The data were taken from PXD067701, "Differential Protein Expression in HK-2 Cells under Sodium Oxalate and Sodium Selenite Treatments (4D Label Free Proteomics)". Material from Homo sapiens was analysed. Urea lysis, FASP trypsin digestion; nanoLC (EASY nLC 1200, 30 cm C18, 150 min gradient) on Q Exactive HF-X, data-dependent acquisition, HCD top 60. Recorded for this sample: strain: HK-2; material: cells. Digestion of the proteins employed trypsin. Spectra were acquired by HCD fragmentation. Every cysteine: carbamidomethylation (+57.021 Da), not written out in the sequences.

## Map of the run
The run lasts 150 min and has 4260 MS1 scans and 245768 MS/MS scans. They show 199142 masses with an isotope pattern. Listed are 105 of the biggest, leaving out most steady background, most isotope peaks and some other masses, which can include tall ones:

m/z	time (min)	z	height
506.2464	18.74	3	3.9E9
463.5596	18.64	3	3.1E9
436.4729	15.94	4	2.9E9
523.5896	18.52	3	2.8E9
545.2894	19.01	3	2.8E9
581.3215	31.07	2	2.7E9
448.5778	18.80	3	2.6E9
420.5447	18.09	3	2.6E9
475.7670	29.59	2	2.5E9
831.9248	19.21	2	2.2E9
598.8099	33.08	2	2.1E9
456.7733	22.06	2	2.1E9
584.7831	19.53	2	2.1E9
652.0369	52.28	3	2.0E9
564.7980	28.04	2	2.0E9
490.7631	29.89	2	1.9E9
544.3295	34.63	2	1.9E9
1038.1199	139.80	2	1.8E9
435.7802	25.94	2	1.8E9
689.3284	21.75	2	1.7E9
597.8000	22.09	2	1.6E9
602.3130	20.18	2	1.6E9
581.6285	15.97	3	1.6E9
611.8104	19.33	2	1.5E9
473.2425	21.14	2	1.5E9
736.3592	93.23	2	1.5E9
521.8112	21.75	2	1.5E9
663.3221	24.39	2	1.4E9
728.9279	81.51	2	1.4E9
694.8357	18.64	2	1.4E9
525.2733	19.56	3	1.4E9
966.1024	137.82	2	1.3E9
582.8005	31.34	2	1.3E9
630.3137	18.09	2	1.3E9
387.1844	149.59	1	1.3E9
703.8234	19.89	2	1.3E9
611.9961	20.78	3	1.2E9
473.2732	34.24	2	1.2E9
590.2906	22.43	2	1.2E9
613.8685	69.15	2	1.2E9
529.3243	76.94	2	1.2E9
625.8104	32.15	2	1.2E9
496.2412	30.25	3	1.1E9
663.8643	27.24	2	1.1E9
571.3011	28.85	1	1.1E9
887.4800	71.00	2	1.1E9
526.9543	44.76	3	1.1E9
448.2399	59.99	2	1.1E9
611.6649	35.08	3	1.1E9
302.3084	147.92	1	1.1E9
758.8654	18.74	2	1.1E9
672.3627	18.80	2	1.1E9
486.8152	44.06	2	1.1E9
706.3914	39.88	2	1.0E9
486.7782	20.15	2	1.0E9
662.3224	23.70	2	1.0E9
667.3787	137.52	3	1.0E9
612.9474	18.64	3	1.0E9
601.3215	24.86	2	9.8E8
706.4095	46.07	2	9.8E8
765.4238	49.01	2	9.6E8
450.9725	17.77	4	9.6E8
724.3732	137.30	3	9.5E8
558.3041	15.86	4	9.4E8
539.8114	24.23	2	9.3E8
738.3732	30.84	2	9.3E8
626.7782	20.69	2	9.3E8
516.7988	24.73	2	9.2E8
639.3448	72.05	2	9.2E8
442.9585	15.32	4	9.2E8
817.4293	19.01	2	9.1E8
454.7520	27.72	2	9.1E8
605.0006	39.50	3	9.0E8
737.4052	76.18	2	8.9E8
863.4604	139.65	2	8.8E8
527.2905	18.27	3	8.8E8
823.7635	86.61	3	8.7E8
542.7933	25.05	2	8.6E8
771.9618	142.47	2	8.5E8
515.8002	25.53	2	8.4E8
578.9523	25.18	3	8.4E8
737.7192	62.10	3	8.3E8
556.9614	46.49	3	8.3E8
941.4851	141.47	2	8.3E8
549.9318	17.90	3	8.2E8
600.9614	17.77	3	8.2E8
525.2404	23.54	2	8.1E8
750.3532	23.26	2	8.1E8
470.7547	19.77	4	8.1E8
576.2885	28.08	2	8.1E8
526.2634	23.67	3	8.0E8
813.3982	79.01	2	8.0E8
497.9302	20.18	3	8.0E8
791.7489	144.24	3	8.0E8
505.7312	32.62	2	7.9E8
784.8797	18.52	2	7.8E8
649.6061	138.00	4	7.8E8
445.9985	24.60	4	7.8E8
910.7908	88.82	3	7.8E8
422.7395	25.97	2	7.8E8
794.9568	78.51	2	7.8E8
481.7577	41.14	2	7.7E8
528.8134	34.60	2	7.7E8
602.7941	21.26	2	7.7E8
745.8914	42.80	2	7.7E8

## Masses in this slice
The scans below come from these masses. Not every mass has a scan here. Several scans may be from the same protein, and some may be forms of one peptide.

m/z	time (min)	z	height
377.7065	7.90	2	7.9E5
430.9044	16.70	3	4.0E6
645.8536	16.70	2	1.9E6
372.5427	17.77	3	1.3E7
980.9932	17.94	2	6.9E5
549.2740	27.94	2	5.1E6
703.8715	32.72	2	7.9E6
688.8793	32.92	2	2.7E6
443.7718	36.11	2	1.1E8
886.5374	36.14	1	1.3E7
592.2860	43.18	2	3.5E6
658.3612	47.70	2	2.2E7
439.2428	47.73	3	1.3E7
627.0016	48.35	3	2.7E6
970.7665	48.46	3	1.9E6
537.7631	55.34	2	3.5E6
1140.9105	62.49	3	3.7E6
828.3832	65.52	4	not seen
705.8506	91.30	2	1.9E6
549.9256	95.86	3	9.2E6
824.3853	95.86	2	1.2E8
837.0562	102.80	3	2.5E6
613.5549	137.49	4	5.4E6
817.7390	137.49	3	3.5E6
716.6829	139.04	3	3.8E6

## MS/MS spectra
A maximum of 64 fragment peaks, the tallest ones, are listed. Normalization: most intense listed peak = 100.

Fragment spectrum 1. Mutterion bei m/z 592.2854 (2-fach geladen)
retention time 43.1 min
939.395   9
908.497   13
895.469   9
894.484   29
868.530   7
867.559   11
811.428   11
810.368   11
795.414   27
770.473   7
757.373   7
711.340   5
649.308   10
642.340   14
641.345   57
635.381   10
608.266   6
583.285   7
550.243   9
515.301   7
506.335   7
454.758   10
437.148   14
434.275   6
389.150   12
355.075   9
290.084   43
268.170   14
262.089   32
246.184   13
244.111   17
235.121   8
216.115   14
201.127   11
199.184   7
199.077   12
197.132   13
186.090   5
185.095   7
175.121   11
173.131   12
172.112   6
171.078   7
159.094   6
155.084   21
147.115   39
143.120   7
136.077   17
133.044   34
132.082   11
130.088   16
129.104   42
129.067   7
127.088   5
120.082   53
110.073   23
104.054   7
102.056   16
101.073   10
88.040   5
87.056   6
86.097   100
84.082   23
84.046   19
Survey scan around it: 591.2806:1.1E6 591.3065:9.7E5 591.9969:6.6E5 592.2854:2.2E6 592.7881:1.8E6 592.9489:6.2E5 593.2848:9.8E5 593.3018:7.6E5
Candidate: CEVCEFLVK (prob. 99%)
Source protein: Prosaposin (PSAP, P07602)
Fragment ions: 84.046 (imm(E-18)); 84.082 (imm(K-17)); 86.097 (imm(L/I)); 102.056 (imm(E)); 120.082 (imm(F)); 129.104 (y1-18); 130.088 (y1-17); 133.044 (a1); 147.115 (y1); 246.184 (y2); 262.089 (a2); 290.084 (b2); 389.150 (b3); 506.335 (y4); 583.285 (precursor-18^2+); 635.381 (y5); 795.414 (y6); 894.484 (y7)

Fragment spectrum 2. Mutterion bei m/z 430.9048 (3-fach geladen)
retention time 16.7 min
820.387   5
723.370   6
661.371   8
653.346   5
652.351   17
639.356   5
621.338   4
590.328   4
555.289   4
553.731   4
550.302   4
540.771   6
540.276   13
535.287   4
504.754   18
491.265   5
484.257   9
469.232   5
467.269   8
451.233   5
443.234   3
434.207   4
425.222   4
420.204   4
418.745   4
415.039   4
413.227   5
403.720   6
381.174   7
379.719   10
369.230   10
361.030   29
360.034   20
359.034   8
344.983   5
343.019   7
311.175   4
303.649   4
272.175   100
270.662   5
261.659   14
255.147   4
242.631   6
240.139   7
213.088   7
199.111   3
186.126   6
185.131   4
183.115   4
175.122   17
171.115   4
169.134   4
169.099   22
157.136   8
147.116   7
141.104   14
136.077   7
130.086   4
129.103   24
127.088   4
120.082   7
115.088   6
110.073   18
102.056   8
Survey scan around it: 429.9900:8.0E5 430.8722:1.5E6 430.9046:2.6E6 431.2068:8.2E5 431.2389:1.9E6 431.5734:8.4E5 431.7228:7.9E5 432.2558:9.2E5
Candidate: EKNPVAPAPDPR (prob. 99%)
Source protein: Small subunit processome component 20 homolog (UTP20, O75691)
Fragment ions: 102.056 (a1); 175.122 (y1); 240.139 (b2-18); 242.631 (y4^2+); 255.147 (y2-17); 272.175 (y2); 311.175 (b6-18^2+); 425.222 (precursor-17^3+); 451.233 (b4-18); 484.257 (y4); 550.302 (b5-18); 555.289 (y5); 621.338 (b6-18); 639.356 (b6); 652.351 (y6); 723.370 (y7)

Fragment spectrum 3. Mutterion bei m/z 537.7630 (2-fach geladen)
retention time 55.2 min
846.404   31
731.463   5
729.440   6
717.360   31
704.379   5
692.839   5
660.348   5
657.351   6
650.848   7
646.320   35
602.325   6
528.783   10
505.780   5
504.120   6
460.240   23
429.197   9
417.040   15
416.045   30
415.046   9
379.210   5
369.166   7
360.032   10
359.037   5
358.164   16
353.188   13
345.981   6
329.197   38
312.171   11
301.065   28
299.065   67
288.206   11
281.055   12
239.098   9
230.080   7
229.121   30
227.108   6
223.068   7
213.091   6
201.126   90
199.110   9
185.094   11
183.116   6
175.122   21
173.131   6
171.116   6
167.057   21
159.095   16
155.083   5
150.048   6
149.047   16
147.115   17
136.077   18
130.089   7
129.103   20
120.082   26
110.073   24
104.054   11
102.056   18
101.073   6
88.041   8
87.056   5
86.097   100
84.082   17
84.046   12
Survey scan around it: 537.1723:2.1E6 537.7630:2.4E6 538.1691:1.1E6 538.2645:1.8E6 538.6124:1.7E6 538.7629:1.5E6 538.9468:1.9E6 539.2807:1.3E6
Candidate: DIEAWMPGR (prob. 99%)
Source protein: Serine--tRNA ligase, mitochondrial (SARS2, Q9NP81)
Fragment ions: 84.046 (imm(E-18)); 86.097 (imm(L/I)); 88.041 (a1); 102.056 (imm(E)); 104.054 (imm(M)); 155.083 (int(PG)); 159.095 (imm(W)); 175.122 (y1); 201.126 (a2); 229.121 (b2); 312.171 (y3-17); 329.197 (y3); 358.164 (b3); 429.197 (b4); 460.240 (y4); 646.320 (y5); 717.360 (y6); 846.404 (y7)

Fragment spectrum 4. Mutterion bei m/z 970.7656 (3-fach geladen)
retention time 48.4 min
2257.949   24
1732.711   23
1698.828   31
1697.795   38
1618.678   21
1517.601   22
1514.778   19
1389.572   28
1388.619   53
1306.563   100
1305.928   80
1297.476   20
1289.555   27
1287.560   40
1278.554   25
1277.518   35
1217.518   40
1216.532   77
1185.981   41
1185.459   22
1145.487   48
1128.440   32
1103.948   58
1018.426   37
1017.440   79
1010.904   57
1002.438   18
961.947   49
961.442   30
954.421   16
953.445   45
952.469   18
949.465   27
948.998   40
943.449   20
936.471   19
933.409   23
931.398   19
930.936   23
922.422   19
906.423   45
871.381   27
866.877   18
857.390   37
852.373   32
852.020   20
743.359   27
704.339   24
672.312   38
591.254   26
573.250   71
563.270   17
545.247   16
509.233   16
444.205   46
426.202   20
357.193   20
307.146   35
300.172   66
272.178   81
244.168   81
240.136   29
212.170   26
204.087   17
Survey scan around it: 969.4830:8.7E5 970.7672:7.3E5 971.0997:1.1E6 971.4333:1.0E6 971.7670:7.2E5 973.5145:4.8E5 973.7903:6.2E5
Candidate: IWGPSYWCQNTETAAQCNAVEHCK (prob. 99%)
Source protein: Prosaposin (PSAP, P07602)
Fragment ions: 272.178 (a2); 300.172 (b2); 307.146 (y2); 357.193 (b3); 444.205 (y3); 573.250 (y4); 672.312 (y5); 704.339 (b6); 743.359 (y6); 852.020 (y21^3+); 857.390 (y7); 866.877 (y15^2+); 1010.904 (y17^2+); 1017.440 (y8); 1103.948 (y18^2+); 1128.440 (y9-17); 1145.487 (y9); 1216.532 (y10); 1277.518 (y21^2+); 1287.560 (y11); 1388.619 (y12); 1618.678 (y14); 1732.711 (y15)

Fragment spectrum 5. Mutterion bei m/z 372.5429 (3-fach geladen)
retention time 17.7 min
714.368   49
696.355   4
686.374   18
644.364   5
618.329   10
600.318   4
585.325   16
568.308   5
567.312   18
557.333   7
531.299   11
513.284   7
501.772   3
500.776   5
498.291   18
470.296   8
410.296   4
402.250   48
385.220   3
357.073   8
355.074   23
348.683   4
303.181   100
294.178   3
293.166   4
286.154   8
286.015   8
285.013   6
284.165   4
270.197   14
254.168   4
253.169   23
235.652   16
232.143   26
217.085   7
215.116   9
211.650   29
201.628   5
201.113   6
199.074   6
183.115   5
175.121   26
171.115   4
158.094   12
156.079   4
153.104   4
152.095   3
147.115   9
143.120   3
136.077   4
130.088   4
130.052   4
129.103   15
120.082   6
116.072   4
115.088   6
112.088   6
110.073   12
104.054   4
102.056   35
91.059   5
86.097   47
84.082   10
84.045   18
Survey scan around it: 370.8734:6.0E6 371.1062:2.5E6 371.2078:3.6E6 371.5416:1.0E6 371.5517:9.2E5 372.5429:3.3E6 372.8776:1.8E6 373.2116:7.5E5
Candidate: ERLWEVQR (prob. 95%)
Source protein: RalA-binding protein 1 (RALBP1, Q15311)
Fragment ions: 84.045 (imm(E-18)); 86.097 (imm(L/I)); 102.056 (a1); 112.088 (imm(R-17)); 152.095 (y2^2+); 158.094 (y1-17); 175.121 (y1); 201.628 (y3^2+); 270.197 (int(RL)); 286.154 (b2); 293.166 (b4^2+); 303.181 (y2); 348.683 (b5-18^2+); 385.220 (y3-17); 402.250 (y3); 513.284 (y4-18); 531.299 (y4); 567.312 (b4-18); 585.325 (b4); 686.374 (a5); 696.355 (b5-18); 714.368 (b5)

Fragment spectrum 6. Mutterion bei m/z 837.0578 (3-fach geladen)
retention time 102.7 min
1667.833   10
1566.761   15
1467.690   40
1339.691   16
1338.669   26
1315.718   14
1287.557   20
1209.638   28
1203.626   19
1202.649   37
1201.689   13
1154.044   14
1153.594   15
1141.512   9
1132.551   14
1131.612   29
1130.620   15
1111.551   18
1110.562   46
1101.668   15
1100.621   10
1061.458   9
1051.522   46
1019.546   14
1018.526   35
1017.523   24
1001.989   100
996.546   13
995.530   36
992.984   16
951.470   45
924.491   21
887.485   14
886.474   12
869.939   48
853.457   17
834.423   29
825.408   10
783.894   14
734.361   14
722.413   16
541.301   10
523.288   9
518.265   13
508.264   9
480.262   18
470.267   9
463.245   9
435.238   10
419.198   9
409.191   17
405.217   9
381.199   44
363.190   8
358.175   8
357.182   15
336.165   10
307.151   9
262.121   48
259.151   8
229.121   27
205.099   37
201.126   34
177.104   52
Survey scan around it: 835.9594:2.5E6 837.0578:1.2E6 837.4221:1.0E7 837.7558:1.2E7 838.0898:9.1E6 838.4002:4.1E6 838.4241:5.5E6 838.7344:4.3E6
Candidate: DLVQLTHYHDPEMDFFENMK (prob. 60%)
Source protein: Small subunit processome component 20 homolog (UTP20, O75691), if the peptide is right
Fragment ions: 201.126 (a2); 229.121 (b2); 1061.458 (y8); 1287.557 (y10)

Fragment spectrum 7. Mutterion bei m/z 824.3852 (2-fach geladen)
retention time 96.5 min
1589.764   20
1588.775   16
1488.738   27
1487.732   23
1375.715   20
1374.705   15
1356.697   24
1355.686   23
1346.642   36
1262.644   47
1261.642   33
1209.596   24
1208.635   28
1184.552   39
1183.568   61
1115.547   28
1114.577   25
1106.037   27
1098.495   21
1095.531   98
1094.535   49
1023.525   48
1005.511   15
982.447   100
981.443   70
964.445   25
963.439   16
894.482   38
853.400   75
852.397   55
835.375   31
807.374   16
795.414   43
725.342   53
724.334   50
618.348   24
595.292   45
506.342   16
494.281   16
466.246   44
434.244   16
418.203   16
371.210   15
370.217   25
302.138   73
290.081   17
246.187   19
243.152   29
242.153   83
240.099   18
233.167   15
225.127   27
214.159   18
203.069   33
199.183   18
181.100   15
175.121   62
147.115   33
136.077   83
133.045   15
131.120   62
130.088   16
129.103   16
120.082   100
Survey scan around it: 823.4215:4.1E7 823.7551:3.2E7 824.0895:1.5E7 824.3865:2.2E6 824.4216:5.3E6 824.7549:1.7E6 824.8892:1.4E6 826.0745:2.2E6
Against scan 1, the neutral mass is about 464.20 Da heavier. Recurring here: that scan's y1, y2, y4, y6 and y7.
Candidate: SDVYCEVCEFLVK (prob. 99%)
Source protein: Prosaposin (PSAP, P07602)
Fragment ions: 120.082 (imm(F)); 129.103 (y1-18); 130.088 (y1-17); 133.045 (imm(C(cam))); 136.077 (imm(Y)); 147.115 (y1); 203.069 (b2); 246.187 (y2); 302.138 (b3); 506.342 (y4); 618.348 (y5-17); 795.414 (y6); 894.482 (y7); 1005.511 (y8-18); 1023.525 (y8); 1183.568 (y9); 1346.642 (y10)
Probable co-eluting peptide: LQQLFNHTMFILEQEEYQR [z=3] - 175.121 (y1); 242.153 (b2); 466.246 (y3); 595.292 (y4); 724.334 (y5); 852.397 (y6); 981.443 (y7)

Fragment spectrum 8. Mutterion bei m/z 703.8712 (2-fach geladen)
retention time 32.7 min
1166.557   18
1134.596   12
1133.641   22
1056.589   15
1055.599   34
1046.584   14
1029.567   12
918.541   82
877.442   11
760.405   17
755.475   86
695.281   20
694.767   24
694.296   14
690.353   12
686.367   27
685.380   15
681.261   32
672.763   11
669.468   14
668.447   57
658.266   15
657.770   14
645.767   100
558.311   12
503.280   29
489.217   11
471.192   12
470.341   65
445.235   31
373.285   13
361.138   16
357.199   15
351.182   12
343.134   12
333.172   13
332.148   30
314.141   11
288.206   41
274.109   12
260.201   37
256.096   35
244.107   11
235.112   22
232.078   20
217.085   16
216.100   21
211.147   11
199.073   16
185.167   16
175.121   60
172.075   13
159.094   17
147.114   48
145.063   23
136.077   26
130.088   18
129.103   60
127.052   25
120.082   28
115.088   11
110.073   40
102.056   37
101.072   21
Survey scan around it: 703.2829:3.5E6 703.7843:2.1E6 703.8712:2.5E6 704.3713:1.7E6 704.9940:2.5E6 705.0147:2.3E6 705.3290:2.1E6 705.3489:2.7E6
Candidate: GSESQYSPTPLLK (prob. 99%)
Source protein: Small subunit processome component 20 homolog (UTP20, O75691)
Fragment ions: 101.072 (imm(Q)); 102.056 (imm(E)); 127.052 (b2-18); 129.103 (y1-18); 130.088 (y1-17); 136.077 (imm(Y)); 145.063 (b2); 147.114 (y1); 256.096 (b3-18); 260.201 (y2); 274.109 (b3); 343.134 (b4-18); 361.138 (b4); 373.285 (y3); 470.341 (y4); 471.192 (b5-18); 558.311 (y10-18^2+); 668.447 (y6); 755.475 (y7); 918.541 (y8); 1029.567 (y9-17); 1133.641 (y10)

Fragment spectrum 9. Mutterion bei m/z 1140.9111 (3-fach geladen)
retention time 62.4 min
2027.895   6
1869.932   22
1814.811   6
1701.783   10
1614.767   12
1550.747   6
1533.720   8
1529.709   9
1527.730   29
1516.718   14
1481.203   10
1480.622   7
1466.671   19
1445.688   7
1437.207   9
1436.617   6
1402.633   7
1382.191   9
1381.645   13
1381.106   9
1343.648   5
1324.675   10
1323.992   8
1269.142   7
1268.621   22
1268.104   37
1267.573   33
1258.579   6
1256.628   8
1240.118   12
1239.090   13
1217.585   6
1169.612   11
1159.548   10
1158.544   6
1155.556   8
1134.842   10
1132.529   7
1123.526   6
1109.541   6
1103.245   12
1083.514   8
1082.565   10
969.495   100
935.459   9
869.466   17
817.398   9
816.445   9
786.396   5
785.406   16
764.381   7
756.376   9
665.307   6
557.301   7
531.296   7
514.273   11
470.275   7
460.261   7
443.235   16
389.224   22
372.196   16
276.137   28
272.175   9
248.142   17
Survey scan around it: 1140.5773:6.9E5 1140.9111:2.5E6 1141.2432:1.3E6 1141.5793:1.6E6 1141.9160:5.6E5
Candidate: no confident match

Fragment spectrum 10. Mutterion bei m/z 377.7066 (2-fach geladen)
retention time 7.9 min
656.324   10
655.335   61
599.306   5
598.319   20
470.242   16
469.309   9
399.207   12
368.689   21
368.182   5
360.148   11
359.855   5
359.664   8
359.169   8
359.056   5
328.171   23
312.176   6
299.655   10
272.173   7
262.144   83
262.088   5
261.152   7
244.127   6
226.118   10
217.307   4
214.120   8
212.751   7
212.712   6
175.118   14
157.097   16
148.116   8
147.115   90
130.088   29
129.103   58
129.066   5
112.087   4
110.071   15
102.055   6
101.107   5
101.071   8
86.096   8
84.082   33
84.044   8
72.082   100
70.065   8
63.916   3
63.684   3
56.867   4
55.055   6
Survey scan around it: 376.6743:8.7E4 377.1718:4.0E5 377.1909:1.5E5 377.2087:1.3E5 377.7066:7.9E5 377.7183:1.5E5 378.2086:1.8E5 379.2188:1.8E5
Candidate: VGGAASHR (prob. 99%)
Source protein: Nicotinate-nucleotide pyrophosphorylase [carboxylating] (QPRT, Q15274)
Fragment ions: 72.082 (imm(V)); 101.071 (int(GA-28)); 110.071 (imm(H)); 112.087 (imm(R-17)); 129.066 (int(GA)); 129.103 (a2); 157.097 (b2); 175.118 (y1); 214.120 (b3); 262.144 (y5-18^2+); 299.655 (y6^2+); 312.176 (y2); 328.171 (y7^2+); 368.689 (precursor-18^2+); 399.207 (y3); 470.242 (y4); 655.335 (y7)

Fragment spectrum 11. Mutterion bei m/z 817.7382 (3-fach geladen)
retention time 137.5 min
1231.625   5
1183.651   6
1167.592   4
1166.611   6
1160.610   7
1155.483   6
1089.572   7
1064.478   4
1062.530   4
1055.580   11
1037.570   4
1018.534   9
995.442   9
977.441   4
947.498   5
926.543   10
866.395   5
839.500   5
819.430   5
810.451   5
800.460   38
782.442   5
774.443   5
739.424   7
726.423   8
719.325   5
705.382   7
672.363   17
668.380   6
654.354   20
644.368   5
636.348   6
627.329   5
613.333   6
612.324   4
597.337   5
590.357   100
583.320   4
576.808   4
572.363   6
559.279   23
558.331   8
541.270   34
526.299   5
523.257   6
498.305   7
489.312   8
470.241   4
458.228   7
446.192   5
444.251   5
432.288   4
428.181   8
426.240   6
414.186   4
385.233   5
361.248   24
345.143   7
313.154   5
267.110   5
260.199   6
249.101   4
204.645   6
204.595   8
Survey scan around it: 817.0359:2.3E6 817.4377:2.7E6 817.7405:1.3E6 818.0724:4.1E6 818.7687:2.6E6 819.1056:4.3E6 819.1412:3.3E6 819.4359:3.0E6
Candidate: EHFGTFFECLQESLLDLHTK (prob. 99%)
Source protein: Small subunit processome component 20 homolog (UTP20, O75691)
Fragment ions: 249.101 (b2-18); 267.110 (b2); 414.186 (b3); 498.305 (y4); 583.320 (y10-18^2+); 613.333 (y5); 719.325 (b6); 726.423 (y6); 839.500 (y7); 866.395 (b7); 926.543 (y8); 977.441 (b16^2+); 995.442 (b8); 1037.570 (y9-18); 1055.580 (y9); 1155.483 (b9); 1166.611 (y10-17); 1183.651 (y10)

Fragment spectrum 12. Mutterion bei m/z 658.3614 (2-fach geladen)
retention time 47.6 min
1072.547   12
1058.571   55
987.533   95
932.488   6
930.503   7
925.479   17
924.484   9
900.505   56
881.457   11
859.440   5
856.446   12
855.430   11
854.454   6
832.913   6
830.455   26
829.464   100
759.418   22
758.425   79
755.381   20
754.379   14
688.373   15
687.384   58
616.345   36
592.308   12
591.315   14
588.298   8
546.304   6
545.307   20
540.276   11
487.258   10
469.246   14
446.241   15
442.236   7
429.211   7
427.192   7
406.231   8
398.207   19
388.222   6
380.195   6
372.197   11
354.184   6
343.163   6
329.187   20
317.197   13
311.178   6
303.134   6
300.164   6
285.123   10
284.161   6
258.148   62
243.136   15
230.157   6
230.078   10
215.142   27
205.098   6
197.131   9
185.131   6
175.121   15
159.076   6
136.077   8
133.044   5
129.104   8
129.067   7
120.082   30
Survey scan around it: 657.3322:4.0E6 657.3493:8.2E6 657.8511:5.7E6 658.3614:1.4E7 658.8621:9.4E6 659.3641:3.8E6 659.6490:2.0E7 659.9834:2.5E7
Candidate: SGIASAAAAAVEAAR (prob. 99%)
Source protein: Nicotinate-nucleotide pyrophosphorylase [carboxylating] (QPRT, Q15274)
Fragment ions: 159.076 (int(AS)); 175.121 (y1); 185.131 (int(IA)); 258.148 (b3); 311.178 (b4-18); 317.197 (y3); 329.187 (b4); 398.207 (b5-18); 406.231 (y9-18^2+); 429.211 (y4-17); 442.236 (y10-17^2+); 446.241 (y4); 469.246 (b6-18); 487.258 (b6); 545.307 (y5); 616.345 (y6); 687.384 (y7); 758.425 (y8); 829.464 (y9); 900.505 (y10); 987.533 (y11); 1058.571 (y12)

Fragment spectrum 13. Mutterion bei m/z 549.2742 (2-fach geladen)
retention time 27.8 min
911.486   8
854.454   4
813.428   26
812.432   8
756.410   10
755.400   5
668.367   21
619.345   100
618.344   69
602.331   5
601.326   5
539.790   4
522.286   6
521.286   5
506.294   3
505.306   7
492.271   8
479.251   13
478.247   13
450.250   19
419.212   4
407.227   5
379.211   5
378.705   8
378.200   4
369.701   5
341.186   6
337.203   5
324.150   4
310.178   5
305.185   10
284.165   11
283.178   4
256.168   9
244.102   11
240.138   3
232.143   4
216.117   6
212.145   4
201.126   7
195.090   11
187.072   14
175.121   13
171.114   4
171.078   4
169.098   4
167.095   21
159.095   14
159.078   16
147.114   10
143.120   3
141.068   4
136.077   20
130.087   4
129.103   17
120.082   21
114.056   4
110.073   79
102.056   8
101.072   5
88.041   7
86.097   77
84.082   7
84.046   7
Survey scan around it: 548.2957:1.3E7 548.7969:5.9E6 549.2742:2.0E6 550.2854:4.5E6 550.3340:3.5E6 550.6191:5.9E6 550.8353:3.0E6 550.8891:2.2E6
Candidate: DAGWYTVSAK (prob. 90%)
Source protein: Palladin (PALLD, Q8WX93)
Fragment ions: 84.082 (imm(K-17)); 88.041 (a1); 129.103 (y1-18); 130.087 (y1-17); 136.077 (imm(Y)); 147.114 (y1); 159.078 (a2); 159.095 (imm(W)); 187.072 (b2); 201.126 (y2-17); 305.185 (y3); 419.212 (y7-17^2+); 505.306 (y5); 668.367 (y6); 854.454 (y7); 911.486 (y8)

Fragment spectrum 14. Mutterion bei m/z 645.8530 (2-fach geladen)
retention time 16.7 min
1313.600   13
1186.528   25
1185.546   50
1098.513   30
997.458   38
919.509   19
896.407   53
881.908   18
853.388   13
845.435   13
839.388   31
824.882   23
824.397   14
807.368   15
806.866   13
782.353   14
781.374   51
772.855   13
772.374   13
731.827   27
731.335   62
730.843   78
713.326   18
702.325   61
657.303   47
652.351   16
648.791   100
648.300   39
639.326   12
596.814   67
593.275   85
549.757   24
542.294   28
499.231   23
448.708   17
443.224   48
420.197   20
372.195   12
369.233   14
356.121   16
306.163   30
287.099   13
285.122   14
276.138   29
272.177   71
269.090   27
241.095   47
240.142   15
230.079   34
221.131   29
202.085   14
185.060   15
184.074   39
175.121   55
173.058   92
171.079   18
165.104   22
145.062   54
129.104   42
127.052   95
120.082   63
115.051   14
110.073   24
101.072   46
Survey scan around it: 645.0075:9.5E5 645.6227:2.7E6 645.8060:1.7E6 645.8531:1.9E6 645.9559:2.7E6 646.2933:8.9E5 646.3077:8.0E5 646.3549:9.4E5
The same neutral mass as scan 2, at another charge and at about the same time. Shared peaks include that scan's y1, y2 and y6.
Candidate: EKNPVAPAPDPR (prob. 90%)
Source protein: Small subunit processome component 20 homolog (UTP20, O75691)
Fragment ions: 175.121 (y1); 240.142 (b2-18); 272.177 (y2); 372.195 (b3); 652.351 (y6); 919.509 (y9)

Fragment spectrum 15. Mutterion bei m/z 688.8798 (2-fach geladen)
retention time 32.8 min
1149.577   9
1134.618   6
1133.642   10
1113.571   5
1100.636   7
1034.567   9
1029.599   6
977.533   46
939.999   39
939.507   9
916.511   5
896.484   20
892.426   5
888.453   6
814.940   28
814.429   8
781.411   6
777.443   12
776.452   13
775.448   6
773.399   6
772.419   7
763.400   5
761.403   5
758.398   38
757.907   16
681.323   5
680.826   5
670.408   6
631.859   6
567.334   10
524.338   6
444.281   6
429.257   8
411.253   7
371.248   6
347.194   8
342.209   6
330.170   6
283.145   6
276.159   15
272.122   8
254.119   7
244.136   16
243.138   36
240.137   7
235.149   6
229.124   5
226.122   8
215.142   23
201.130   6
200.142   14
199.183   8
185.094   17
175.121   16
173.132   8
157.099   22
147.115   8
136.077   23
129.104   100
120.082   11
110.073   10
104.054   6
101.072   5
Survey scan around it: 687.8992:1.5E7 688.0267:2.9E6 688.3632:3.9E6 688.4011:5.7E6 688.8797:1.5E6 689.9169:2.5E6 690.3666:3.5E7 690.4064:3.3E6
Candidate: VGDKPVFSFQPR (prob. 75%)
Source protein: Serine--tRNA ligase, mitochondrial (SARS2, Q9NP81), if the peptide is right
Fragment ions: 101.072 (imm(Q)); 120.082 (imm(F)); 129.104 (a2); 157.099 (b2); 175.121 (y1); 254.119 (b3-18); 763.400 (y6-18); 781.411 (y6); 977.533 (y8)

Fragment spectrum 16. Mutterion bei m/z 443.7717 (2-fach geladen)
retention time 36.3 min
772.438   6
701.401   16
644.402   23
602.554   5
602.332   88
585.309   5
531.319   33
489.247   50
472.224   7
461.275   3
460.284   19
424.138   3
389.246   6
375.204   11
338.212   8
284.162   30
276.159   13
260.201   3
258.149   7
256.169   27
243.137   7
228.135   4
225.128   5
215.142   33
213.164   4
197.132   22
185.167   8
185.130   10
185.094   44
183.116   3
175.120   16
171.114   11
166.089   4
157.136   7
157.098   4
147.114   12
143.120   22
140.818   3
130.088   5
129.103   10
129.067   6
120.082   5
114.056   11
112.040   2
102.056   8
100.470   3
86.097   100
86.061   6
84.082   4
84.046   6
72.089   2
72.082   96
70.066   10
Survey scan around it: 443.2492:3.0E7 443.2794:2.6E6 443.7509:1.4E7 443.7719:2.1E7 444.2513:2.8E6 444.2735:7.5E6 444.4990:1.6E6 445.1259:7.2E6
Candidate: EILAALEK (prob. 99%)
Source protein: Prosaposin (PSAP, P07602) (or a close relative)
Fragment ions: 84.046 (imm(E-18)); 84.082 (imm(K-17)); 86.097 (imm(L/I)); 102.056 (a1); 129.103 (y1-18); 130.088 (y1-17); 147.114 (y1); 215.142 (a2); 225.128 (b2-18); 243.137 (b2); 256.169 (int(LAA)); 258.149 (y2-18); 276.159 (y2); 338.212 (b3-18); 389.246 (y3); 460.284 (y4); 531.319 (y5); 644.402 (y6)

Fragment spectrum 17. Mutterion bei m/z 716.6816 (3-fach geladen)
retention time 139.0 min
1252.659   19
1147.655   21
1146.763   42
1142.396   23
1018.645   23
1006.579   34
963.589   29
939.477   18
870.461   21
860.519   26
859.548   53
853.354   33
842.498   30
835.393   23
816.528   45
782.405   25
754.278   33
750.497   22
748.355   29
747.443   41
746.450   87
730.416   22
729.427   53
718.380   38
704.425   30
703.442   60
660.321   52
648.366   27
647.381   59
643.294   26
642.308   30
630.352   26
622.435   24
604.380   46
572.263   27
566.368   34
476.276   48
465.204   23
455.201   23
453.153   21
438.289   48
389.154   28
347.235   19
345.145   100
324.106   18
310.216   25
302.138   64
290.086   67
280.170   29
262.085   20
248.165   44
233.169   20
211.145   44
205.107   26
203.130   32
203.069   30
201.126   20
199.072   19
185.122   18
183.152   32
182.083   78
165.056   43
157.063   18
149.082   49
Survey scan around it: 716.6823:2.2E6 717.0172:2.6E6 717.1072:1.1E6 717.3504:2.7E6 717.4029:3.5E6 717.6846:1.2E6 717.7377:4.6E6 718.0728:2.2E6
Against scan 7, the neutral mass is about 500.27 Da heavier. Recurring here: that scan's b2 and b3. Moved by the same mass: scan 7's y1 to 647.381 (y5 here), y2 to 746.450 (y6 here).
Candidate: SDVYCEVCEFLVK(+43.01)EVTK (prob. 90%)
Source protein: Prosaposin (PSAP, P07602)
Fragment ions: 203.069 (b2); 248.165 (y2); 302.138 (b3); 347.235 (y3); 389.154 (int(CEV)); 453.153 (int(YCE)); 465.204 (b4); 476.276 (y4); 630.352 (y5-17); 647.381 (y5); 729.427 (y6-17); 746.450 (y6); 754.278 (b6); 842.498 (y7-17); 853.354 (b7); 859.548 (y7)

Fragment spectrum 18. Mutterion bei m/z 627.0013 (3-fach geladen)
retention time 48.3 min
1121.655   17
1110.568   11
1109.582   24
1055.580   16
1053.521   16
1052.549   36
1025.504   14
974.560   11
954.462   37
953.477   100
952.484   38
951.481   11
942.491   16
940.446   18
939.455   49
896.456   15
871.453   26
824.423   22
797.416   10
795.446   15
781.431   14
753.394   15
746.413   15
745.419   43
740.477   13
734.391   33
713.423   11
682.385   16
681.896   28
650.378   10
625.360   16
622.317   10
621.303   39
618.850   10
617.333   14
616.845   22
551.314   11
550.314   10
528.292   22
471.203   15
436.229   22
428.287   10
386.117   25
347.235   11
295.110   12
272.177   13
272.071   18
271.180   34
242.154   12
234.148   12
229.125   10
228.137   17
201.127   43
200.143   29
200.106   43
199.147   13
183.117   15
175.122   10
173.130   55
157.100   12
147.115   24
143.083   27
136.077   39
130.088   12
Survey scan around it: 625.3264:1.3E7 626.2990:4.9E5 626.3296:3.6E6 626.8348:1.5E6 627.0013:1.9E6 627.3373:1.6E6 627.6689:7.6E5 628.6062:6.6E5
Candidate: ECNIIQFTKPAETLSK (prob. 90%)
Source protein: Small subunit processome component 20 homolog (UTP20, O75691)
Fragment ions: 130.088 (y1-17); 147.115 (y1); 234.148 (y2); 272.071 (b2-18); 347.235 (y3); 386.117 (b3-18); 616.845 (y11-17^2+); 625.360 (y11^2+); 681.896 (y12^2+); 745.419 (y7); 795.446 (y14^2+); 974.560 (y9)

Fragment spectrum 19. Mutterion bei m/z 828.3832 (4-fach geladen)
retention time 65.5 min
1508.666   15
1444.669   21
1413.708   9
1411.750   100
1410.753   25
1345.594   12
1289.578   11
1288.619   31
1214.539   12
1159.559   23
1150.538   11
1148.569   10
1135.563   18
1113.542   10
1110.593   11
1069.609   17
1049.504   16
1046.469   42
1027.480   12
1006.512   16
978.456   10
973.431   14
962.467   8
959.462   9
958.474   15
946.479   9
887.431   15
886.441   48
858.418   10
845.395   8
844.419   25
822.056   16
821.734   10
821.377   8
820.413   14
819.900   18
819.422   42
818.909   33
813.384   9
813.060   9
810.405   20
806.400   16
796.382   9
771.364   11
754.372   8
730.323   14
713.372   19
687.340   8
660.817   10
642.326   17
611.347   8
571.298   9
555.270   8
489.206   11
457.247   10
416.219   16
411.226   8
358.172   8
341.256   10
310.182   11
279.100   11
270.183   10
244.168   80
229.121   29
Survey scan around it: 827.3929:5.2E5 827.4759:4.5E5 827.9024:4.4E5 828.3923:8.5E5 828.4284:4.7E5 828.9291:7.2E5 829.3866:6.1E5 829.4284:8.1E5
Candidate: DLDGTCSLHTTASTLDDDGNYTIMAANPQGR (prob. 60%)
Source protein: Palladin (PALLD, Q8WX93), if the peptide is right
Fragment ions: 229.121 (b2); 457.247 (y4); 571.298 (y5); 642.326 (y6); 713.372 (y7); 844.419 (y8); 1046.469 (y20-18^2+)

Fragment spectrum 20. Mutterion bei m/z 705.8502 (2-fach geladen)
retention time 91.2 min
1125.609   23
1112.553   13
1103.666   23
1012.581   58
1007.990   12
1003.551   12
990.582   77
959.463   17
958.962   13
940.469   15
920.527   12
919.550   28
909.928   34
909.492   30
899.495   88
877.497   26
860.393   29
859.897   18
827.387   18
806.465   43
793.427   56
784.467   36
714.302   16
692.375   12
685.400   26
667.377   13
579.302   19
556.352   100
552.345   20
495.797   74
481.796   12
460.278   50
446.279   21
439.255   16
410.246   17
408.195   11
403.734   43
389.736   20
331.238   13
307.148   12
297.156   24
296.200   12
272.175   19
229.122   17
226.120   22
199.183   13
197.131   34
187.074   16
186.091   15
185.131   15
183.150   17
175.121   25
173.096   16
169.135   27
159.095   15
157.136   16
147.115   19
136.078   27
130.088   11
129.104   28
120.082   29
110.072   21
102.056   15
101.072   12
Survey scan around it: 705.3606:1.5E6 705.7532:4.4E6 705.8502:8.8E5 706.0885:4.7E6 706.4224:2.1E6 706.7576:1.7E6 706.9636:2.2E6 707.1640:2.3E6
Candidate: EGVGQLLFEMCK (prob. 85%)
Source protein: Small subunit processome component 20 homolog (UTP20, O75691)
Fragment ions: 101.072 (imm(Q)); 102.056 (a1); 120.082 (imm(F)); 129.104 (y1-18); 130.088 (y1-17); 147.115 (y1); 187.074 (b2); 307.148 (y2); 714.302 (y5); 827.387 (y6); 940.469 (y7)

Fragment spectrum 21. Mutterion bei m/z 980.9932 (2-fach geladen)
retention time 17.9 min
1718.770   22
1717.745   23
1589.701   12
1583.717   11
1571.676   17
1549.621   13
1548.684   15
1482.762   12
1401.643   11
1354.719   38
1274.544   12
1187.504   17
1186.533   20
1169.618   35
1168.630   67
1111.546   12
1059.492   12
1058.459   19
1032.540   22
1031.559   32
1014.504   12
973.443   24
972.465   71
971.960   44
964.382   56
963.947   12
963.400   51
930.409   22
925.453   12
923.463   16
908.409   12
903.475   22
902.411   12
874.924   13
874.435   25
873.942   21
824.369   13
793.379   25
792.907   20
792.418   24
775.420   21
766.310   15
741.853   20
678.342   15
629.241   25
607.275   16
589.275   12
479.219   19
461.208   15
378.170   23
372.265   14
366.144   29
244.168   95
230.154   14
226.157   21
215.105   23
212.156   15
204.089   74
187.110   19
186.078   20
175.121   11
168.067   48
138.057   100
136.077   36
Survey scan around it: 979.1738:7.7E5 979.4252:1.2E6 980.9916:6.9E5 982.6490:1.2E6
Candidate: DVYTQWHQQSQSTKPK (prob. 99%)
Source protein: Palladin (PALLD, Q8WX93)
Fragment ions: 136.077 (imm(Y)); 187.110 (a2); 215.105 (b2); 226.157 (y2-18); 230.154 (int(TK)); 244.168 (y2); 372.265 (y3); 378.170 (b3); 461.208 (b4-18); 479.219 (b4); 589.275 (b5-18); 607.275 (b5); 775.420 (y7); 792.418 (y13^2+); 873.942 (y14^2+); 903.475 (y8); 923.463 (y15^2+); 930.409 (b7); 971.960 (precursor-18^2+); 972.465 (precursor-17^2+); 1014.504 (y9-17); 1031.559 (y9); 1058.459 (b8); 1168.630 (y10); 1186.533 (b9); 1354.719 (y11); 1401.643 (b11); 1482.762 (y12); 1571.676 (b13-18); 1589.701 (b13)

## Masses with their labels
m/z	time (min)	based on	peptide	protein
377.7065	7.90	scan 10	VGGAASHR	QPRT
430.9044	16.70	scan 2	EKNPVAPAPDPR	UTP20
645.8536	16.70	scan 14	EKNPVAPAPDPR	UTP20
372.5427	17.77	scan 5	ERLWEVQR	RALBP1
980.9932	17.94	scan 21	DVYTQWHQQSQSTKPK	PALLD
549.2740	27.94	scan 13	DAGWYTVSAK	PALLD
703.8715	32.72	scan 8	GSESQYSPTPLLK	UTP20
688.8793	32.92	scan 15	VGDKPVFSFQPR (uncertain)	SARS2, if the peptide is right
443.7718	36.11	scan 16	EILAALEK	PSAP (or a close relative)
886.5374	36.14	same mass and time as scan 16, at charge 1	EILAALEK	PSAP (or a close relative)
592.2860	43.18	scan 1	CEVCEFLVK	PSAP
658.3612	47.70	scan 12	SGIASAAAAAVEAAR	QPRT
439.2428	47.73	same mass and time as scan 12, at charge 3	SGIASAAAAAVEAAR	QPRT
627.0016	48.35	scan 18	ECNIIQFTKPAETLSK	UTP20
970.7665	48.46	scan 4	IWGPSYWCQNTETAAQCNAVEHCK	PSAP
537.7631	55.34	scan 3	DIEAWMPGR	SARS2
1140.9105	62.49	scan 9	unlabelled	-
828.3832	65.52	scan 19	DLDGTCSLHTTASTLDDDGNYTIMAANPQGR (uncertain)	PALLD, if the peptide is right
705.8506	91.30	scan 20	EGVGQLLFEMCK	UTP20
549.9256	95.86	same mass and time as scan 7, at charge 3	SDVYCEVCEFLVK	PSAP
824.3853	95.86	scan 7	SDVYCEVCEFLVK	PSAP
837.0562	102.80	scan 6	DLVQLTHYHDPEMDFFENMK (uncertain)	UTP20, if the peptide is right
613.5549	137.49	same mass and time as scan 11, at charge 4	EHFGTFFECLQESLLDLHTK	UTP20
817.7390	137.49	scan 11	EHFGTFFECLQESLLDLHTK	UTP20
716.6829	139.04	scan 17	SDVYCEVCEFLVK(+43.01)EVTK	PSAP

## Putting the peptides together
- Scans 1, 4, 7, 16 and 17: 5 peptides of Prosaposin (PSAP, P07602). These scans cover residues 311-327, 431-438 and 496-519 of its 524 residues. 1 of the peptides could also come from a close relative.
- Scans 2, 8, 11, 14, 18 and 20: 5 peptides of Small subunit processome component 20 homolog (UTP20, O75691). These scans cover residues 222-233, 287-306, 1192-1204, 2041-2052 and 2448-2463 of its 2785 residues. Scan 6 may belong here too.
- Scans 10 and 12: 2 peptides of Nicotinate-nucleotide pyrophosphorylase [carboxylating] (QPRT, Q15274). These scans cover residues 112-126 and 154-161 of its 297 residues.
- Scans 13 and 21: 2 peptides of Palladin (PALLD, Q8WX93). These scans cover residues 1302-1311 and 1324-1339 of its 1383 residues. Scan 19 may belong here too.